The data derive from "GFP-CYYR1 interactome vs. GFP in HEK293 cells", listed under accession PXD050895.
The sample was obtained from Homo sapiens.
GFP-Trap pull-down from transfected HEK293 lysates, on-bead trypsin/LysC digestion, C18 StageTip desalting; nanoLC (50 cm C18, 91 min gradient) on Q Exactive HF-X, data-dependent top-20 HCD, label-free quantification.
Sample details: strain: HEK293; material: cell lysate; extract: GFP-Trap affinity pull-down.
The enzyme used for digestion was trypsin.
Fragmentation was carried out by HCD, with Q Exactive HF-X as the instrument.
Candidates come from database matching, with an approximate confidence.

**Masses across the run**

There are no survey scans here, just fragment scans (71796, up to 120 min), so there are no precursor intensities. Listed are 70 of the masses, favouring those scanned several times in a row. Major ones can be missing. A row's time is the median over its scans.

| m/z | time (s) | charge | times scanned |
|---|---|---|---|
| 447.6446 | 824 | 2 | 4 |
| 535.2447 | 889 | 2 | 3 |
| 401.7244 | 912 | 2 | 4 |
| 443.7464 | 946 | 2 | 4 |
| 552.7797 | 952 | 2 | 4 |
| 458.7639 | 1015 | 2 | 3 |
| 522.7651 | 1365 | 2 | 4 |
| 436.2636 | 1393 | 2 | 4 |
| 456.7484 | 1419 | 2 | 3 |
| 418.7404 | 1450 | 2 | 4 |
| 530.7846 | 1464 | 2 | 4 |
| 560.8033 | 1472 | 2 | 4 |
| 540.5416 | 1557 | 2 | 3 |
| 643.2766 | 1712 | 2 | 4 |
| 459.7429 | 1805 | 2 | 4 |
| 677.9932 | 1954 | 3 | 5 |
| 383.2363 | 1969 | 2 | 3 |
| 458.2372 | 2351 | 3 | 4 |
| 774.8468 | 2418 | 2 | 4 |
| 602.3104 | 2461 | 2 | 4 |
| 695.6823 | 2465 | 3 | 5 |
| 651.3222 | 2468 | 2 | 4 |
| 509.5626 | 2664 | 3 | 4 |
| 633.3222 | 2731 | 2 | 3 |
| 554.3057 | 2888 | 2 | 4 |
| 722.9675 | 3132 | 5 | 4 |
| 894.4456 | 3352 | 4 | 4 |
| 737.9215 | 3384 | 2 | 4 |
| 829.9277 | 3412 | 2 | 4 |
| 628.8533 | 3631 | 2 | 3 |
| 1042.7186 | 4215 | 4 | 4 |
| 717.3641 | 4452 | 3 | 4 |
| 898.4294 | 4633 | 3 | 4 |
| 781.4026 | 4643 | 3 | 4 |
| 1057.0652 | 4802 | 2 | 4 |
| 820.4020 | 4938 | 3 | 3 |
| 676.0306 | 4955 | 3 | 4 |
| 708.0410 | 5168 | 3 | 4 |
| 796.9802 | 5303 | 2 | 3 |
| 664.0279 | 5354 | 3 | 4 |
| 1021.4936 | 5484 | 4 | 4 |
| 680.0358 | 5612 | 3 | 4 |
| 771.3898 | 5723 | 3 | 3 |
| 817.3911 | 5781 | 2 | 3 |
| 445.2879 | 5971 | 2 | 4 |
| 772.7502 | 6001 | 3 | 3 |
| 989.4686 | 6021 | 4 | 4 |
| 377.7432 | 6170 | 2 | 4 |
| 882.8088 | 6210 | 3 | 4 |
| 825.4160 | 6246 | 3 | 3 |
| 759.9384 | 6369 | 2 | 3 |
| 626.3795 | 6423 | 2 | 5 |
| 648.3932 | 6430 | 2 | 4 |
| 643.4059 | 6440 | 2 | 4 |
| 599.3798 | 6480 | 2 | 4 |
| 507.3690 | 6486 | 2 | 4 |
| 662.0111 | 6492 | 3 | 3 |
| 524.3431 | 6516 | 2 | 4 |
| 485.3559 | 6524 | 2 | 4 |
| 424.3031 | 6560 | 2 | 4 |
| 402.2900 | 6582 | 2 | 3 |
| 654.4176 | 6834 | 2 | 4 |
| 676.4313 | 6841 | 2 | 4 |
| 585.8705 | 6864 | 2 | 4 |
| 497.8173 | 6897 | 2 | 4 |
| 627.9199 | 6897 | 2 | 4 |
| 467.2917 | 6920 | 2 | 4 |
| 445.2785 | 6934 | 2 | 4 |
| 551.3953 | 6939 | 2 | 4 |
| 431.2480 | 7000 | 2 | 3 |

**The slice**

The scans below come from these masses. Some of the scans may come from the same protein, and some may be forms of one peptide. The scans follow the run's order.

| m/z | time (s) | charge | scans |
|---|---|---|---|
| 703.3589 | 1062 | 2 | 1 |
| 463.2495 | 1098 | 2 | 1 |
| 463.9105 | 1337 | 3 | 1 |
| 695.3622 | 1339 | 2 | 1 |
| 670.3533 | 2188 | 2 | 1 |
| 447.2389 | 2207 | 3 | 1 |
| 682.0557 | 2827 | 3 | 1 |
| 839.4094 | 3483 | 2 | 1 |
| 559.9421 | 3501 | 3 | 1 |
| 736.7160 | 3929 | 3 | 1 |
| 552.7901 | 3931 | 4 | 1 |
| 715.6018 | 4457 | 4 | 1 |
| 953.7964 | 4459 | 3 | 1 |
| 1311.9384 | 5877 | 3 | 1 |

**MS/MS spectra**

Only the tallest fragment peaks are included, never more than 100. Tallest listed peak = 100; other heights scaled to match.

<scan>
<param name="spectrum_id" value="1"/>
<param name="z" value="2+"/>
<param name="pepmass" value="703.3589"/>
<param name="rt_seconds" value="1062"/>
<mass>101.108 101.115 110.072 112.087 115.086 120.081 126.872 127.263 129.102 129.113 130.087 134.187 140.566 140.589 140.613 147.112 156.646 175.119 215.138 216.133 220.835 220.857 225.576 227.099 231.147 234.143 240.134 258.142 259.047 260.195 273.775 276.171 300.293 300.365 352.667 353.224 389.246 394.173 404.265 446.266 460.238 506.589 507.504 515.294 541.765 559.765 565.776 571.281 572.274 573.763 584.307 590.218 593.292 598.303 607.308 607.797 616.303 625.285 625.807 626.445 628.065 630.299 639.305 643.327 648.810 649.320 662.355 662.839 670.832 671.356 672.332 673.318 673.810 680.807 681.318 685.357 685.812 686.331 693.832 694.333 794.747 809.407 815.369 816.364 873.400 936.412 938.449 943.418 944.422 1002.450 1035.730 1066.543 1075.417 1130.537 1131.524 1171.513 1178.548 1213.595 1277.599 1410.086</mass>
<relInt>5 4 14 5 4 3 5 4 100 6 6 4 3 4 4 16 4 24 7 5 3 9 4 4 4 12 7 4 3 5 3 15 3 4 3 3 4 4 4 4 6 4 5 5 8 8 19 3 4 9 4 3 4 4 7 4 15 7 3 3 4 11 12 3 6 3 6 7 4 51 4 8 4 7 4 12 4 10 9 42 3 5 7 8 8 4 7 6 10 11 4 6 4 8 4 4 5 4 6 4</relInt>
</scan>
Top hit: KFKEAEEM[+15.9949]HIK
P(correct): 99%
Other possibilities: none
Fragment matches: 101.108 [a1] | 110.072 [Imm-H] | 120.081 [Imm-F] | 129.102 [y1-H2O] | 130.087 [y1-NH3] | 147.112 [y1] | 260.195 [y2] | 276.171 [b2] | 404.265 [b3] | 515.294 [b4-H2O] | 565.776 [y9 2+] | 573.763 [b9 2+] | 607.308 [y10-CH4SO 2+] | 630.299 [b10 2+] | 639.305 [y10 2+] | 671.356 [precursor-CH4SO 2+] | 673.318 [y5] | 809.407 [y7-CH4SO] | 873.400 [y7] | 938.449 [y8-CH4SO] | 1002.450 [y8] | 1066.543 [y9-CH4SO] | 1130.537 [y9] | 1277.599 [y10]

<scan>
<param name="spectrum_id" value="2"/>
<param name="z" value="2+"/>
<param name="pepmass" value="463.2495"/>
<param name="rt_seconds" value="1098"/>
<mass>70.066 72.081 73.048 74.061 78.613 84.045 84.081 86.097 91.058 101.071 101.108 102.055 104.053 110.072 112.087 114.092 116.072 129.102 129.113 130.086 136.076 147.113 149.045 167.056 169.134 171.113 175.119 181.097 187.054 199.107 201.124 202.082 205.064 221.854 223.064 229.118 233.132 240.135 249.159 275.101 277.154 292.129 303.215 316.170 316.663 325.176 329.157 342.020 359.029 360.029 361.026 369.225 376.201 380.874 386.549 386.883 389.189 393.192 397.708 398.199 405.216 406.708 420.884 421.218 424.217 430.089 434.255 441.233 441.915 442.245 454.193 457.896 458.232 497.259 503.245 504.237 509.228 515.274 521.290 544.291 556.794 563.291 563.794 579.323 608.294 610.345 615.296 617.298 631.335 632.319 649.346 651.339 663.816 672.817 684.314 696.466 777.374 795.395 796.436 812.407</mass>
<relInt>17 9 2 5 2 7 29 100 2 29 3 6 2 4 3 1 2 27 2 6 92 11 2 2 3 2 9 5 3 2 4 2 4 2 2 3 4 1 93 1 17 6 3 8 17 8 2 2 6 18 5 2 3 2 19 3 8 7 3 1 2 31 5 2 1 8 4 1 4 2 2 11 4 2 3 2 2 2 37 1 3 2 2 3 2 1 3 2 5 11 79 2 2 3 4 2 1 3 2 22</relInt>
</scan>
Top hit: LYQSMRK
P(correct): 99%
Other possibilities: none
Fragment matches: 84.045 [Imm-Q-NH3] | 84.081 [Imm-K-NH3] | 86.097 [Imm-L/I] | 101.071 [Imm-Q] | 101.108 [Imm-K] | 104.053 [Imm-M] | 112.087 [Imm-R-NH3] | 129.102 [y1-H2O] | 129.113 [Imm-R] | 130.086 [y1-NH3] | 136.076 [Imm-Y] | 147.113 [y1] | 249.159 [a2] | 277.154 [b2] | 292.129 [internal YQ] | 303.215 [y2] | 316.170 [y5-H2O 2+] | 316.663 [y5-NH3 2+] | 325.176 [y5 2+] | 397.708 [y6-H2O 2+] | 398.199 [y6-NH3 2+] | 405.216 [b3] | 406.708 [y6 2+] | 434.255 [y3] | 521.290 [y4] | 631.335 [y5-H2O] | 632.319 [y5-NH3] | 649.346 [y5] | 812.407 [y6]

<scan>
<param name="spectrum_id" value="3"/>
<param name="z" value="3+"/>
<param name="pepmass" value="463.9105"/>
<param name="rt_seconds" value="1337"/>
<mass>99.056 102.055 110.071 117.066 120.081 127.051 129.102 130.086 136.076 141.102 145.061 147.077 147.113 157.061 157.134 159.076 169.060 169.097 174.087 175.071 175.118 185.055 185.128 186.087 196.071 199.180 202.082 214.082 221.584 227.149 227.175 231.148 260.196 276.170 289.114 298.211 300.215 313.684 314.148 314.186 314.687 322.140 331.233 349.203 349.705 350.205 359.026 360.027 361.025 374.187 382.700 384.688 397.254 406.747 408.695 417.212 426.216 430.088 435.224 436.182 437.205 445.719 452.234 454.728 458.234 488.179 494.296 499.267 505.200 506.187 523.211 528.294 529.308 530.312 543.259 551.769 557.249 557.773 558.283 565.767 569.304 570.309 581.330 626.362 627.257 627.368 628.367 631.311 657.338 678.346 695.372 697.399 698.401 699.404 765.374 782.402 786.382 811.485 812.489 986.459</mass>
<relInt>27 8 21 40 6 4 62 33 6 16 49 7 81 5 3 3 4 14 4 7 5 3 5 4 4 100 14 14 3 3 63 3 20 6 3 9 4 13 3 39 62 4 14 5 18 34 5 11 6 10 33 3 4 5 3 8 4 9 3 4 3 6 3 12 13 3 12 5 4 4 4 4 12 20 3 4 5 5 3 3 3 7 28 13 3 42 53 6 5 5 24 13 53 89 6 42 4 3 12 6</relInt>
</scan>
Against scan 1, this peptide measures about 15.99 Da lighter. Shared peaks include that scan's b2, y1 and y2. Moved by the same mass, divided by the ion's charge: that scan's b9 2+ to 565.767, y5 to 657.338, y8 to 986.459, y10 2+ to 631.311.
Top hit: KFKEAEEMHIK
P(correct): 90%
Other possibilities: none
Fragment matches: 102.055 [Imm-E] | 110.071 [Imm-H] | 120.081 [Imm-F] | 129.102 [y1-H2O] | 130.086 [y1-NH3] | 147.113 [y1] | 260.196 [y2] | 276.170 [b2] | 384.688 [y6-H2O 2+] | 397.254 [y3] | 458.234 [precursor-NH3 3+] | 528.294 [y4] | 557.249 [b9-NH3 2+] | 565.767 [b9 2+] | 631.311 [y10 2+] | 657.338 [y5] | 786.382 [y6] | 986.459 [y8]

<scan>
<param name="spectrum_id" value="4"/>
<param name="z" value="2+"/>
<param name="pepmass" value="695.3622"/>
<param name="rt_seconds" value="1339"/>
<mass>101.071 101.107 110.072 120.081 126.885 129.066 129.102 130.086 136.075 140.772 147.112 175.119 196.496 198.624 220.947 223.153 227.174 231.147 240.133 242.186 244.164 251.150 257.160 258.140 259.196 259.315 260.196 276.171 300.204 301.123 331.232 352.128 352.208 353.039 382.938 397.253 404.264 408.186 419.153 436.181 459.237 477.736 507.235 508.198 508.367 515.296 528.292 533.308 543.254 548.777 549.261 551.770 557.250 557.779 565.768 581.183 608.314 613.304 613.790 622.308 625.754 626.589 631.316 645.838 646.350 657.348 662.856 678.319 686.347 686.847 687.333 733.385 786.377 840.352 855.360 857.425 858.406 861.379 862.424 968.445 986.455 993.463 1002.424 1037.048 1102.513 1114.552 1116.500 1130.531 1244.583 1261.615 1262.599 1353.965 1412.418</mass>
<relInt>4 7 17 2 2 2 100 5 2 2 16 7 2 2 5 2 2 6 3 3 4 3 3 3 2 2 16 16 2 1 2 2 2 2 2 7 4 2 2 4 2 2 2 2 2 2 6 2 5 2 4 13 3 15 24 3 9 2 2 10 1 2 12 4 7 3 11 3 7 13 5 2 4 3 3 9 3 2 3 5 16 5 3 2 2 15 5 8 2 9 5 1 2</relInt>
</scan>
Same neutral mass as scan 3, in a different charge state and at about the same time. Recurring here: that scan's y1, y2, y3, y4, y5, y6, y8 and y10 2+.
Top hit: KFKEAEEMHIK
P(correct): 99%
Other possibilities: none
Fragment matches: 101.107 [a1] | 110.072 [Imm-H] | 120.081 [Imm-F] | 129.102 [y1-H2O] | 130.086 [y1-NH3] | 147.112 [y1] | 223.153 [internal HI-CO] | 242.186 [y2-H2O] | 251.150 [internal HI] | 260.196 [y2] | 276.171 [b2] | 397.253 [y3] | 404.264 [b3] | 515.296 [b4-H2O] | 528.292 [y4] | 533.308 [b4] | 548.777 [y9-H2O 2+] | 549.261 [y9-NH3 2+] | 557.250 [b9-NH3 2+] | 557.779 [y9 2+] | 565.768 [b9 2+] | 613.304 [b10-H2O 2+] | 613.790 [b10-NH3 2+] | 622.308 [b10 2+] | 631.316 [y10 2+] | 657.348 [y5] | 686.347 [precursor-H2O 2+] | 686.847 [precursor-NH3 2+] | 733.385 [b6] | 786.377 [y6] | 857.425 [y7] | 862.424 [b7] | 968.445 [y8-H2O] | 986.455 [y8] | 993.463 [b8] | 1114.552 [y9] | 1130.531 [b9] | 1244.583 [y10-NH3] | 1261.615 [y10]

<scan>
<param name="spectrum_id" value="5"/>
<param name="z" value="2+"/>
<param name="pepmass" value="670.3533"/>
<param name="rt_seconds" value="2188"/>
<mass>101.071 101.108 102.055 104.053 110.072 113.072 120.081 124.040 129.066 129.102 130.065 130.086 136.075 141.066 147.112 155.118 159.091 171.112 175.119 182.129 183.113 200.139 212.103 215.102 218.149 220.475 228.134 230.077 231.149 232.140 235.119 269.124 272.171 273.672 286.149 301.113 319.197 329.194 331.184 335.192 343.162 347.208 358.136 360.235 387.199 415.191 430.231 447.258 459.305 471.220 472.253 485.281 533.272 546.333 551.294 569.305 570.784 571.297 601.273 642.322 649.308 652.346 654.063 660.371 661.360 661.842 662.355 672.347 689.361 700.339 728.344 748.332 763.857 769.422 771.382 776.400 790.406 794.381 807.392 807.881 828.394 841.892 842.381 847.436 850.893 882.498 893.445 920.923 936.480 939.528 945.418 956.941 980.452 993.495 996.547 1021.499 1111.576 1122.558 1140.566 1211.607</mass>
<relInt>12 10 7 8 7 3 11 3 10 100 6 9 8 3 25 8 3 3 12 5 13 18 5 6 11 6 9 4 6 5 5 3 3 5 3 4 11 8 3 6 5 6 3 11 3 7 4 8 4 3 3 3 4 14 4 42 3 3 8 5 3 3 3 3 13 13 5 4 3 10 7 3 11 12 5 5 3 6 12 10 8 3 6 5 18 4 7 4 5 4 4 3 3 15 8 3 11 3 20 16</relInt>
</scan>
Top hit: KAFGEFNVQTAK
P(correct): 99%
Other possibilities: none
Fragment matches: 101.071 [Imm-Q] | 101.108 [a1] | 102.055 [Imm-E] | 120.081 [Imm-F] | 129.102 [y1-H2O] | 130.086 [y1-NH3] | 147.112 [y1] | 182.129 [b2-H2O] | 183.113 [b2-NH3] | 200.139 [b2] | 218.149 [y2] | 319.197 [y3] | 329.194 [b3-H2O] | 347.208 [b3] | 387.199 [b4-NH3] | 430.231 [y4-NH3] | 447.258 [y4] | 533.272 [b5] | 546.333 [y5] | 570.784 [y10 2+] | 660.371 [y6] | 661.842 [precursor-NH3 2+] | 790.406 [y7-NH3] | 794.381 [b7] | 893.445 [b8] | 936.480 [y8] | 993.495 [y9] | 1021.499 [b9] | 1122.558 [b10] | 1140.566 [y10] | 1211.607 [y11]

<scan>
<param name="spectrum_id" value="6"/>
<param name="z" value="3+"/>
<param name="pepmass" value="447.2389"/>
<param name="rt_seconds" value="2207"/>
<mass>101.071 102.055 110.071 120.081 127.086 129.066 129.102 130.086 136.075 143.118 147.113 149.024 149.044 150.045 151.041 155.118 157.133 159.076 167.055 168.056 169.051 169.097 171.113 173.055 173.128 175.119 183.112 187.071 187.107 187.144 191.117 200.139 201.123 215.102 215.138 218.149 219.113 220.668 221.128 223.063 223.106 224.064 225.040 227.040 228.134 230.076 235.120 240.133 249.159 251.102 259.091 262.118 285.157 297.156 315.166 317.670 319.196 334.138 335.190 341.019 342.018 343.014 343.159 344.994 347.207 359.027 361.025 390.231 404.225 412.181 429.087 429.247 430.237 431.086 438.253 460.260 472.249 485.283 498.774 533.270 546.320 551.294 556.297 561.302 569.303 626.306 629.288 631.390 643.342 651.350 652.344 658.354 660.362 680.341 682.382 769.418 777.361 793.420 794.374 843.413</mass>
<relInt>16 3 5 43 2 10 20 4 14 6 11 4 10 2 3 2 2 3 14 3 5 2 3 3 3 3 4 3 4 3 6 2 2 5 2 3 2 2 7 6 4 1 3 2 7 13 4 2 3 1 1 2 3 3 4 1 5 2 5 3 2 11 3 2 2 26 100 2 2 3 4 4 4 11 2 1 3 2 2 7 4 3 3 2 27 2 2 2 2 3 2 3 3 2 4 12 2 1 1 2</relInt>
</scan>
Same neutral mass as scan 5, at another charge and at about the same time. Shared peaks include scan 5's b3, b5, b7, y1, y2, y3, y5 and y6.
Top hit: KAFGEFNVQTAK
P(correct): 99%
Other possibilities: none
Fragment matches: 101.071 [Imm-Q] | 102.055 [Imm-E] | 120.081 [Imm-F] | 129.102 [y1-H2O] | 130.086 [y1-NH3] | 147.113 [y1] | 183.112 [b2-NH3] | 200.139 [b2] | 201.123 [y2-NH3] | 218.149 [y2] | 319.196 [y3] | 347.207 [b3] | 404.225 [b4] | 429.247 [y4-H2O] | 533.270 [b5] | 546.320 [y5] | 643.342 [y6-NH3] | 652.344 [a6] | 660.362 [y6] | 680.341 [b6] | 777.361 [b7-NH3] | 794.374 [b7]

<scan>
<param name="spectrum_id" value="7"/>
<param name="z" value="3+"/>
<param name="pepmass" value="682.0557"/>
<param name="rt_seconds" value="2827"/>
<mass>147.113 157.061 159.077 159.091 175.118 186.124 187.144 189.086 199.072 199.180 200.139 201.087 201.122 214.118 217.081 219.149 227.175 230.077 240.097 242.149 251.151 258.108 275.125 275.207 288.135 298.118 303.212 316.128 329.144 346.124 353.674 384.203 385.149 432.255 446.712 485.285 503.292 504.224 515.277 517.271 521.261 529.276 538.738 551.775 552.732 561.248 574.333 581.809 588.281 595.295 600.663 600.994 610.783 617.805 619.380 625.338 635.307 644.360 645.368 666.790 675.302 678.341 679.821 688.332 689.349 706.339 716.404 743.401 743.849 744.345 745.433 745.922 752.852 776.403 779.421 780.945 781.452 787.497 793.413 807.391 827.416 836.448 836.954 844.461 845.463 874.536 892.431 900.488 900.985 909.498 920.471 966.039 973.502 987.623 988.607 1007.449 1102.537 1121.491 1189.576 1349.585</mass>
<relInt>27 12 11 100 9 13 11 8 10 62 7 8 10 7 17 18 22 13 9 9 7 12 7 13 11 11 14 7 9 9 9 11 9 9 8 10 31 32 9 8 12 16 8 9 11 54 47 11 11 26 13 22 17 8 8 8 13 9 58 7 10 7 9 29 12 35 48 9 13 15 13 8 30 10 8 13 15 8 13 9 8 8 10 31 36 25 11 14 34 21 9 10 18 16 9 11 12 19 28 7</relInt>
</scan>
Top hit: LLQEAHDLHLSSLQLAKK
P(correct): 99%
Other possibilities: none
Fragment matches: 147.113 [y1] | 199.180 [a2] | 227.175 [b2] | 275.207 [y2] | 329.144 [internal QEA] | 529.276 [b9 2+] | 619.380 [y11 2+] | 644.360 [y17 3+] | 745.433 [y13 2+] | 780.945 [y14 2+] | 781.452 [y14 2+ iso1] | 787.497 [y7] | 793.413 [b14 2+] | 807.391 [b7] | 836.448 [y15-H2O 2+] | 836.954 [y15-NH3 2+] | 845.463 [y15 2+] | 874.536 [y8] | 900.488 [y16-H2O 2+] | 900.985 [y16-NH3 2+] | 909.498 [y16 2+] | 920.471 [b8] | 966.039 [y17 2+] | 987.623 [y9]
Probably co-isolated: VFHHNAWDNVEWSEEQAAAAERK/4 at m/z 681.82, with 303.212 [y2] | 384.203 [b3] | 432.255 [y3] | 503.292 [y4] | 521.261 [b4] | 574.333 [y5] | 635.307 [b5] | 645.368 [y6] | 706.339 [b6] | 716.404 [y7] | 844.461 [y8] | 973.502 [y9] | 1007.449 [b8] | 1121.491 [b9] | 1189.576 [y11]

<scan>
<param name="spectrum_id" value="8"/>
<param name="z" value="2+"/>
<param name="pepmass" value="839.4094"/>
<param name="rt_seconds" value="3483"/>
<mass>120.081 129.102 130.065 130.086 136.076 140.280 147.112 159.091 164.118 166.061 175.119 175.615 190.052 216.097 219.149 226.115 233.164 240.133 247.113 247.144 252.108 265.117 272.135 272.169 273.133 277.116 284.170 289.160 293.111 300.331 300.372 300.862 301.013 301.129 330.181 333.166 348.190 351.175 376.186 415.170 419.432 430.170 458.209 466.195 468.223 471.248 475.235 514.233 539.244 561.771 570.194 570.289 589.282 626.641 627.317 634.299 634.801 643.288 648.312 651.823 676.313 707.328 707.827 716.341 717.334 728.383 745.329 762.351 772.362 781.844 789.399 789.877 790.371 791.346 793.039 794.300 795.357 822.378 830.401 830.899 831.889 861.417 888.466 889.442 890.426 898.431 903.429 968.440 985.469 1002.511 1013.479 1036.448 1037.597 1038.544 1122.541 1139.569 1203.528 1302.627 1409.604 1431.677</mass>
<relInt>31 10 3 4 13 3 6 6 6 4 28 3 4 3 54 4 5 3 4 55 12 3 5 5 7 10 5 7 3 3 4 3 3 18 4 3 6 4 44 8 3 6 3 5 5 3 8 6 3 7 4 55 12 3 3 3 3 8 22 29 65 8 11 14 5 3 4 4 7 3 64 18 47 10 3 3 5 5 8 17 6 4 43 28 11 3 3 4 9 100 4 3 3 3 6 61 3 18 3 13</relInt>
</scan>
Top hit: VFEYHNVLSNWNR
P(correct): 99%
Other possibilities: none
Fragment matches: 120.081 [Imm-F] | 136.076 [Imm-Y] | 159.091 [Imm-W] | 175.119 [y1] | 219.149 [a2] | 247.144 [b2] | 252.108 [internal HN] | 265.117 [internal EY-CO] | 272.135 [y2-NH3] | 273.133 [internal YH-CO] | 277.116 [internal FE] | 289.160 [y2] | 293.111 [internal EY] | 301.129 [internal YH] | 348.190 [a3] | 351.175 [internal HNV] | 376.186 [b3] | 415.170 [internal YHN] | 430.170 [internal EYH] | 458.209 [y3-NH3] | 475.235 [y3] | 539.244 [b4] | 561.771 [y9-NH3 2+] | 570.289 [y9 2+] | 589.282 [y4] | 648.312 [a5] | 651.823 [y10 2+] | 676.313 [b5] | 707.328 [y11-H2O 2+] | 707.827 [y11-NH3 2+] | 716.341 [y11 2+] | 772.362 [y6-NH3] | 789.399 [y6] | 789.877 [y12 2+] | 830.401 [precursor-H2O 2+] | 830.899 [precursor-NH3 2+] | 888.466 [y7] | 985.469 [b8-NH3] | 1002.511 [b8] | 1122.541 [y9-NH3] | 1139.569 [y9] | 1302.627 [y10] | 1431.677 [y11]

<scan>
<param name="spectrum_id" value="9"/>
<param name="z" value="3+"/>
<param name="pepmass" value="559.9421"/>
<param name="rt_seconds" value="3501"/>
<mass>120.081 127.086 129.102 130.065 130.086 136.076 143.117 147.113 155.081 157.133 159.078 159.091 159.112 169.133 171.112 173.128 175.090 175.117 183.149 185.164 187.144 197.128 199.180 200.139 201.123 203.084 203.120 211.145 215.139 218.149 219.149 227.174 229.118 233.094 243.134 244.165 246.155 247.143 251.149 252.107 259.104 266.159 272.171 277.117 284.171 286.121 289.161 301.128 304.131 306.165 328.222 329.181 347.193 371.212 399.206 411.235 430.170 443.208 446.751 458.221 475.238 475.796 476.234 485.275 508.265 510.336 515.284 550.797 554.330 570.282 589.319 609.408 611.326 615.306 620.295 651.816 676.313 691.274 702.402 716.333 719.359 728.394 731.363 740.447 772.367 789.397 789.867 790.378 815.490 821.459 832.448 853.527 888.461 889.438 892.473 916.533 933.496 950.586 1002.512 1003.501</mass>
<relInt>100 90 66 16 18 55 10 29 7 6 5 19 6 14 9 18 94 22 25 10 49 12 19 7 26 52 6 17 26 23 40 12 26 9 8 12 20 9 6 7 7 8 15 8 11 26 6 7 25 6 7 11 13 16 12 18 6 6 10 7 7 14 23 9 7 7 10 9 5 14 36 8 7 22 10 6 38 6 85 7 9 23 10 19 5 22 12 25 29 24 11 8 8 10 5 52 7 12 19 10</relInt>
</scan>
Same neutral mass as scan 8, at another charge and at about the same time. The peaks in common include scan 8's y2, y3, y6, y7, y9 2+, y10 2+, y11 2+ and y12 2+.
Top hit: VFEYHNVLSNWNR
P(correct): 99%
Other possibilities: none
Fragment matches: 120.081 [Imm-F] | 136.076 [Imm-Y] | 159.091 [Imm-W] | 175.117 [y1] | 219.149 [a2] | 247.143 [b2] | 289.161 [y2] | 430.170 [internal EYH] | 458.221 [y3-NH3] | 475.238 [y3] | 570.282 [y9 2+] | 651.816 [y10 2+] | 676.313 [b5] | 716.333 [y11 2+] | 772.367 [y6-NH3] | 789.397 [y6] | 789.867 [y12 2+] | 888.461 [y7] | 1002.512 [b8]
Probably co-isolated: AMTILLEEAK/2 at m/z 559.81, with 147.113 [y1] | 203.084 [b2] | 218.149 [y2] | 304.131 [b3] | 347.193 [y3] | 476.234 [y4] | 589.319 [y5] | 702.402 [y6] | 916.533 [y8]

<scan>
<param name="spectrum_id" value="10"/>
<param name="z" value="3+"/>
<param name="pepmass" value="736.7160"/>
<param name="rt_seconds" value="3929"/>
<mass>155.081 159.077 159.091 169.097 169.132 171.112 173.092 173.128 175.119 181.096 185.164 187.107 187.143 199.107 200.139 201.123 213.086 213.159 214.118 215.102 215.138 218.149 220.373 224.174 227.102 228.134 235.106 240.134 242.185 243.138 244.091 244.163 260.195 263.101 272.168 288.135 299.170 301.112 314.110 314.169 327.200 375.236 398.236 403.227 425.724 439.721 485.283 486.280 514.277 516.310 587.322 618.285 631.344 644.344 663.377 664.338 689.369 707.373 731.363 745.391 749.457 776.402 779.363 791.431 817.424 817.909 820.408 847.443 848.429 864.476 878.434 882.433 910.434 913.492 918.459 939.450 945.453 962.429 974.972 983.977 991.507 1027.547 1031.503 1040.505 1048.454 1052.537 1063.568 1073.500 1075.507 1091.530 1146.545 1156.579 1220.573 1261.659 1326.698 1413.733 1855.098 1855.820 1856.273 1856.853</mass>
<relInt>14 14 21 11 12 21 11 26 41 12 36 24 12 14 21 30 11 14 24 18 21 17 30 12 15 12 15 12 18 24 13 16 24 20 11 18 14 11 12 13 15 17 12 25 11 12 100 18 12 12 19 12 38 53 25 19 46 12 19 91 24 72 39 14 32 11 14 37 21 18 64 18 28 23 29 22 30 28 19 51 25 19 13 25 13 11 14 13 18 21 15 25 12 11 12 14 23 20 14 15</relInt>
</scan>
Top hit: KLFGEGYSGLEYDYRGLIK
P(correct): 99%
Other possibilities: none
Fragment matches: 187.143 [y3 2+] | 224.174 [b2-H2O] | 242.185 [b2] | 260.195 [y2] | 375.236 [y6 2+] | 514.277 [y8 2+] | 707.373 [y12 2+] | 749.457 [y6] | 817.424 [y14 2+] | 864.476 [y7] | 882.433 [b8] | 910.434 [y16 2+] | 939.450 [b9] | 974.972 [b17 2+] | 983.977 [y17 2+] | 1027.547 [y8] | 1031.503 [b18 2+] | 1040.505 [y18 2+] | 1052.537 [b10] | 1156.579 [y9] | 1326.698 [y11] | 1413.733 [y12]
Probably co-isolated: LGEHNIDVLEGNEQFINAAK/3 at m/z 737.71, with 171.112 [b2] | 218.149 [y2] | 403.227 [y4] | 516.310 [y5] | 663.377 [y6] | 664.338 [b6] | 779.363 [b7] | 791.431 [y7] | 878.434 [b8]

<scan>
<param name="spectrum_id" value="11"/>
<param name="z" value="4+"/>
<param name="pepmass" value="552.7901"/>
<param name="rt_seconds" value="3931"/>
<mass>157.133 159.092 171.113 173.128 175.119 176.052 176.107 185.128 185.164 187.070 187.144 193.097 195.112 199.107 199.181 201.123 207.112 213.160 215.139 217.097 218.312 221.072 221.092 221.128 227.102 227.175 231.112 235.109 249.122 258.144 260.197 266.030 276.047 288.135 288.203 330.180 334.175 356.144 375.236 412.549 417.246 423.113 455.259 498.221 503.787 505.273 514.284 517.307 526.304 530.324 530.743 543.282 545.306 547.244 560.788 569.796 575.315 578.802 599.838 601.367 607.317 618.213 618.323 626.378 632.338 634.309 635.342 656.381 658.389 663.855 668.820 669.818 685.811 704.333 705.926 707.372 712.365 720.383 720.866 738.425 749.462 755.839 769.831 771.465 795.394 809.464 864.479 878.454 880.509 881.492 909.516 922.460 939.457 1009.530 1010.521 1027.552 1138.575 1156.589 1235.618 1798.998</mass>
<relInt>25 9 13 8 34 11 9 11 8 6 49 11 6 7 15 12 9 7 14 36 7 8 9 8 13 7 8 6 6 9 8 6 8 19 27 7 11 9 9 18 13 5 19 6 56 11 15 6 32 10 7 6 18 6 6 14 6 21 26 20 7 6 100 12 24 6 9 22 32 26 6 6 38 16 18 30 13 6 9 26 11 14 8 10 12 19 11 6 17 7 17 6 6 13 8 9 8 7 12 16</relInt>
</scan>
Same neutral mass as scan 10, in a different charge state and at about the same time. Recurring here: scan 10's y3 2+, y6, y6 2+, y7, y8, y8 2+, y9 and y12 2+.
Top hit: KLFGEGYSGLEYDYRGLIK
P(correct): 99%
Other possibilities: none
Fragment matches: 187.144 [y3 2+] | 258.144 [internal SGL] | 260.197 [y2] | 375.236 [y6 2+] | 505.273 [y8-H2O 2+] | 514.284 [y8 2+] | 569.796 [y9-H2O 2+] | 575.315 [b5] | 578.802 [y9 2+] | 632.338 [b6] | 635.342 [y10 2+] | 663.855 [y11 2+] | 707.372 [y12 2+] | 749.462 [y6] | 795.394 [b7] | 864.479 [y7] | 939.457 [b9] | 1009.530 [y8-H2O] | 1010.521 [y8-NH3] | 1027.552 [y8] | 1138.575 [y9-H2O] | 1156.589 [y9]
Probably co-isolated: YGLIGLNGIGK/2 at m/z 552.82, with 221.092 [b2] | 334.175 [b3] | 601.367 [y6] | 658.389 [y7] | 771.465 [y8]

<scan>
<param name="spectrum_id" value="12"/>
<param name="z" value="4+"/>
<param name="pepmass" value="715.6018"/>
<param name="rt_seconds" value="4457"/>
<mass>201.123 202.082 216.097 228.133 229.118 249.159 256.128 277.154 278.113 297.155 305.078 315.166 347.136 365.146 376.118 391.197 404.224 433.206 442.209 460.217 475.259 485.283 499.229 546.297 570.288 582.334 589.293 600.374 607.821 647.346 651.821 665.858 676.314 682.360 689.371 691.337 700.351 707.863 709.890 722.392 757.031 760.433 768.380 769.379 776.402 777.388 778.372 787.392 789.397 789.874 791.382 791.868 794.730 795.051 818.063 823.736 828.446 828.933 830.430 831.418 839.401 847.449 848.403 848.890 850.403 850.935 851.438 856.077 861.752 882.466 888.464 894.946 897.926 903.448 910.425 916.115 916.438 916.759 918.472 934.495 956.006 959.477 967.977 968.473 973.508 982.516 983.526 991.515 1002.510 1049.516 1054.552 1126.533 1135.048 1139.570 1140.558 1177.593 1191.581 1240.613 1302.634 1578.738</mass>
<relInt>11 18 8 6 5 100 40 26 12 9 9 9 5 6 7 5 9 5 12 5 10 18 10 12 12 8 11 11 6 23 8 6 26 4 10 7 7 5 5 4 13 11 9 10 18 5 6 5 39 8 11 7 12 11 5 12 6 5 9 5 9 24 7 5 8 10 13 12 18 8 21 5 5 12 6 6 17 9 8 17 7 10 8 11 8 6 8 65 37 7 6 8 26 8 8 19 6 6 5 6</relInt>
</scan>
Compared with scan 9, the neutral mass is about 1181.57 Da heavier. Recurring here: scan 9's y6, y7, y9 2+, y10 2+ and y12 2+.
Top hit: LYNSIGNYEKVFEYHNVLSNWNR
P(correct): 99%
Other possibilities: none
Fragment matches: 249.159 [a2] | 277.154 [b2] | 297.155 [internal NSI-H2O] | 315.166 [internal NSI] | 347.136 [internal YNS-H2O] | 365.146 [internal YNS] | 391.197 [b3] | 460.217 [b4-H2O] | 570.288 [y9 2+] | 651.821 [y10 2+] | 676.314 [y5] | 757.031 [y18 3+] | 789.397 [y6] | 789.874 [y12 2+] | 794.730 [y19 3+] | 823.736 [y20 3+] | 839.401 [y13 2+] | 861.752 [y21 3+] | 888.464 [y7] | 894.946 [y14-NH3 2+] | 903.448 [y14 2+] | 916.115 [y22 3+] | 959.477 [y15-NH3 2+] | 967.977 [y15 2+] | 968.473 [y15 2+ iso1] | 1002.510 [y8] | 1049.516 [y16 2+] | 1126.533 [y18-NH3 2+] | 1135.048 [y18 2+] | 1139.570 [y9] | 1191.581 [y19 2+] | 1302.634 [y10] | 1578.738 [y12]

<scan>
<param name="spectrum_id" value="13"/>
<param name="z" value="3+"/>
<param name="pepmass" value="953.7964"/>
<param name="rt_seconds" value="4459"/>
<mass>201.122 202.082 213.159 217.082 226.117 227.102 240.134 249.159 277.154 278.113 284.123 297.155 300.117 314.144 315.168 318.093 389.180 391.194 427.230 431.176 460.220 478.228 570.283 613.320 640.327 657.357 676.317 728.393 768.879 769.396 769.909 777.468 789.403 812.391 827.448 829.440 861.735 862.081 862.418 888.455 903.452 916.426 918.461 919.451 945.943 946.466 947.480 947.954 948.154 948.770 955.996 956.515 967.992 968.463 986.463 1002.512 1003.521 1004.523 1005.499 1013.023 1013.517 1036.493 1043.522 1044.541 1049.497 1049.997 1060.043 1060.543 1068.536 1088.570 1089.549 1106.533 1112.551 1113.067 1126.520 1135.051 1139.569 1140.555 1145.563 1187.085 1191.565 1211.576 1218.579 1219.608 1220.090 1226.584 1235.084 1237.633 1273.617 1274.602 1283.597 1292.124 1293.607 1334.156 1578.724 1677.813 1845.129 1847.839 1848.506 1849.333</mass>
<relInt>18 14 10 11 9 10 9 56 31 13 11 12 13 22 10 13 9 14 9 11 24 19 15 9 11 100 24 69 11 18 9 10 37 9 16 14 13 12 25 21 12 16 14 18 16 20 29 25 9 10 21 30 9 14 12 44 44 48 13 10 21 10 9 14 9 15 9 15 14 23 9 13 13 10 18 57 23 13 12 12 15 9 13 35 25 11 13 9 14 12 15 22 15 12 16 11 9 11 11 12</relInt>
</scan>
The same neutral mass as scan 12, at another charge and at about the same time. Recurring here: scan 12's y9, y9 2+, y12, y14 2+, y15 2+, y16 2+, y18 2+ and y19 2+.
Top hit: LYNSIGNYEKVFEYHNVLSNWNR
P(correct): 99%
Other possibilities: none
Fragment matches: 249.159 [a2] | 277.154 [b2] | 297.155 [internal NSI-H2O] | 315.168 [internal NSI] | 391.194 [b3] | 460.220 [b4-H2O] | 478.228 [b4] | 570.283 [y9 2+] | 676.317 [y5] | 789.403 [y6] | 888.455 [y7] | 903.452 [y14 2+] | 967.992 [y15 2+] | 986.463 [b16 2+] | 1002.512 [y8] | 1003.521 [y8 iso1] | 1004.523 [y8 iso2] | 1036.493 [b9-H2O] | 1049.497 [y16 2+] | 1049.997 [y16 2+ iso1] | 1106.533 [y17 2+] | 1126.520 [y18-NH3 2+] | 1135.051 [y18 2+] | 1139.569 [y9] | 1191.565 [y19 2+] | 1226.584 [y20-NH3 2+] | 1235.084 [y20 2+] | 1283.597 [y21-NH3 2+] | 1292.124 [y21 2+] | 1334.156 [b22-H2O 2+] | 1578.724 [y12] | 1677.813 [y13]
Probably co-isolated: GQQLVM[+15.9949]MPNKHNVEVLGILSDDVETDTVAPGENLK/4 at m/z 952.48, with 314.144 [b3] | 427.230 [b4] | 657.357 [y6] | 728.393 [y7] | 1273.617 [y12]

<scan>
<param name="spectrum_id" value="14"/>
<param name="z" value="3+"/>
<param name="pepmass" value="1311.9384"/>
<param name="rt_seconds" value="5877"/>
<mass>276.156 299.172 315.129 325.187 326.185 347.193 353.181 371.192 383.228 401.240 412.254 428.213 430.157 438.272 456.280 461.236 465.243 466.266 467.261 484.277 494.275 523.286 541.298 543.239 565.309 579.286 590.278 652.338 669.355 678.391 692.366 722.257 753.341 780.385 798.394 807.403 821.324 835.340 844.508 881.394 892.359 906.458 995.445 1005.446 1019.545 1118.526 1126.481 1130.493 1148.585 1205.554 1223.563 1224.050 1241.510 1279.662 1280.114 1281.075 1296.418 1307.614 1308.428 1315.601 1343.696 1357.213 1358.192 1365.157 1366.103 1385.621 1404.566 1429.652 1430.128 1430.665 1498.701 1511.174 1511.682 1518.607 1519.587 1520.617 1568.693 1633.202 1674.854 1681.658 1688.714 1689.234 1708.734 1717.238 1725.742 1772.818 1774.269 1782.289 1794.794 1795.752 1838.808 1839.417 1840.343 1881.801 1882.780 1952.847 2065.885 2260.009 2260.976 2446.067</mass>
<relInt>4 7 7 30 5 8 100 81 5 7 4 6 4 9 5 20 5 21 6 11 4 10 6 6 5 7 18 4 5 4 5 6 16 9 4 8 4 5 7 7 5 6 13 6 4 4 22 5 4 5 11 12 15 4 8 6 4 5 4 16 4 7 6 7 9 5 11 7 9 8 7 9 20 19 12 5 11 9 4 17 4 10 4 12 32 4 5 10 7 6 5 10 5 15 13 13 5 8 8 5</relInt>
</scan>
Top hit: EQLLGQEDYEVALSVGHLASLYNYDMNQYENAEK
P(correct): 99%
Other possibilities: none
Fragment matches: 276.156 [y2] | 299.172 [internal LGQ] | 315.129 [internal GQE] | 347.193 [y3] | 353.181 [b3-H2O] | 371.192 [b3] | 412.254 [internal QLLG] | 428.213 [internal LGQE] | 430.157 [internal GQED] | 456.280 [a4] | 461.236 [y4] | 466.266 [b4-H2O] | 484.277 [b4] | 523.286 [b5-H2O] | 541.298 [b5] | 590.278 [y5] | 652.338 [b6-NH3] | 669.355 [b6] | 753.341 [y6] | 780.385 [b7-H2O] | 798.394 [b7] | 881.394 [y7] | 995.445 [y8] | 1126.481 [y9] | 1130.493 [y19 2+] | 1205.554 [b10] | 1223.563 [y21 2+] | 1241.510 [y10] | 1280.114 [y22 2+] | 1315.601 [y23 2+] | 1365.157 [y24 2+] | 1404.566 [y11] | 1429.652 [y25 2+] | 1511.174 [y26 2+] | 1511.682 [y26 2+ iso1] | 1518.607 [y12] | 1568.693 [y27 2+] | 1674.854 [b15] | 1681.658 [y13] | 1717.238 [y30-NH3 2+] | 1725.742 [y30 2+] | 1782.289 [y31 2+] | 1794.794 [y14] | 1881.801 [y15] | 1952.847 [y16] | 2065.885 [y17] | 2260.009 [y19] | 2446.067 [y21]

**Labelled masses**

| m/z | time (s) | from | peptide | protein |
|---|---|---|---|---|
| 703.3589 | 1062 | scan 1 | KFKEAEEM[+15.9949]HIK | APPBP2 |
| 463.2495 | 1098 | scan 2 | LYQSMRK | APPBP2 |
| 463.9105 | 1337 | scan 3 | KFKEAEEMHIK | APPBP2 |
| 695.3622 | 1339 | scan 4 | KFKEAEEMHIK | APPBP2 |
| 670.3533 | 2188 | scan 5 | KAFGEFNVQTAK | APPBP2 |
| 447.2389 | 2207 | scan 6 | KAFGEFNVQTAK | APPBP2 |
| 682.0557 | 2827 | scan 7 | LLQEAHDLHLSSLQLAKK | APPBP2 |
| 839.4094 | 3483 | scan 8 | VFEYHNVLSNWNR | APPBP2 |
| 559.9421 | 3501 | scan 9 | VFEYHNVLSNWNR | APPBP2 |
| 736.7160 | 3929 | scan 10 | KLFGEGYSGLEYDYRGLIK | APPBP2 |
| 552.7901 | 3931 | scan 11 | KLFGEGYSGLEYDYRGLIK | APPBP2 |
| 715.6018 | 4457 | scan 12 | LYNSIGNYEKVFEYHNVLSNWNR | APPBP2 |
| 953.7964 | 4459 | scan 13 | LYNSIGNYEKVFEYHNVLSNWNR | APPBP2 |
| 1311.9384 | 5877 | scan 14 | EQLLGQEDYEVALSVGHLASLYNYDMNQYENAEK | APPBP2 |

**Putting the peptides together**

- Scans 1, 2, 3, 4, 5, 6, 7, 8, 9, 10, 11, 12, 13 and 14: 8 peptides of Amyloid protein-binding protein 2 (APPBP2, Q92624). These scans cover residues 402-430, 438-454, 460-493 and 504-545 of its 585 residues.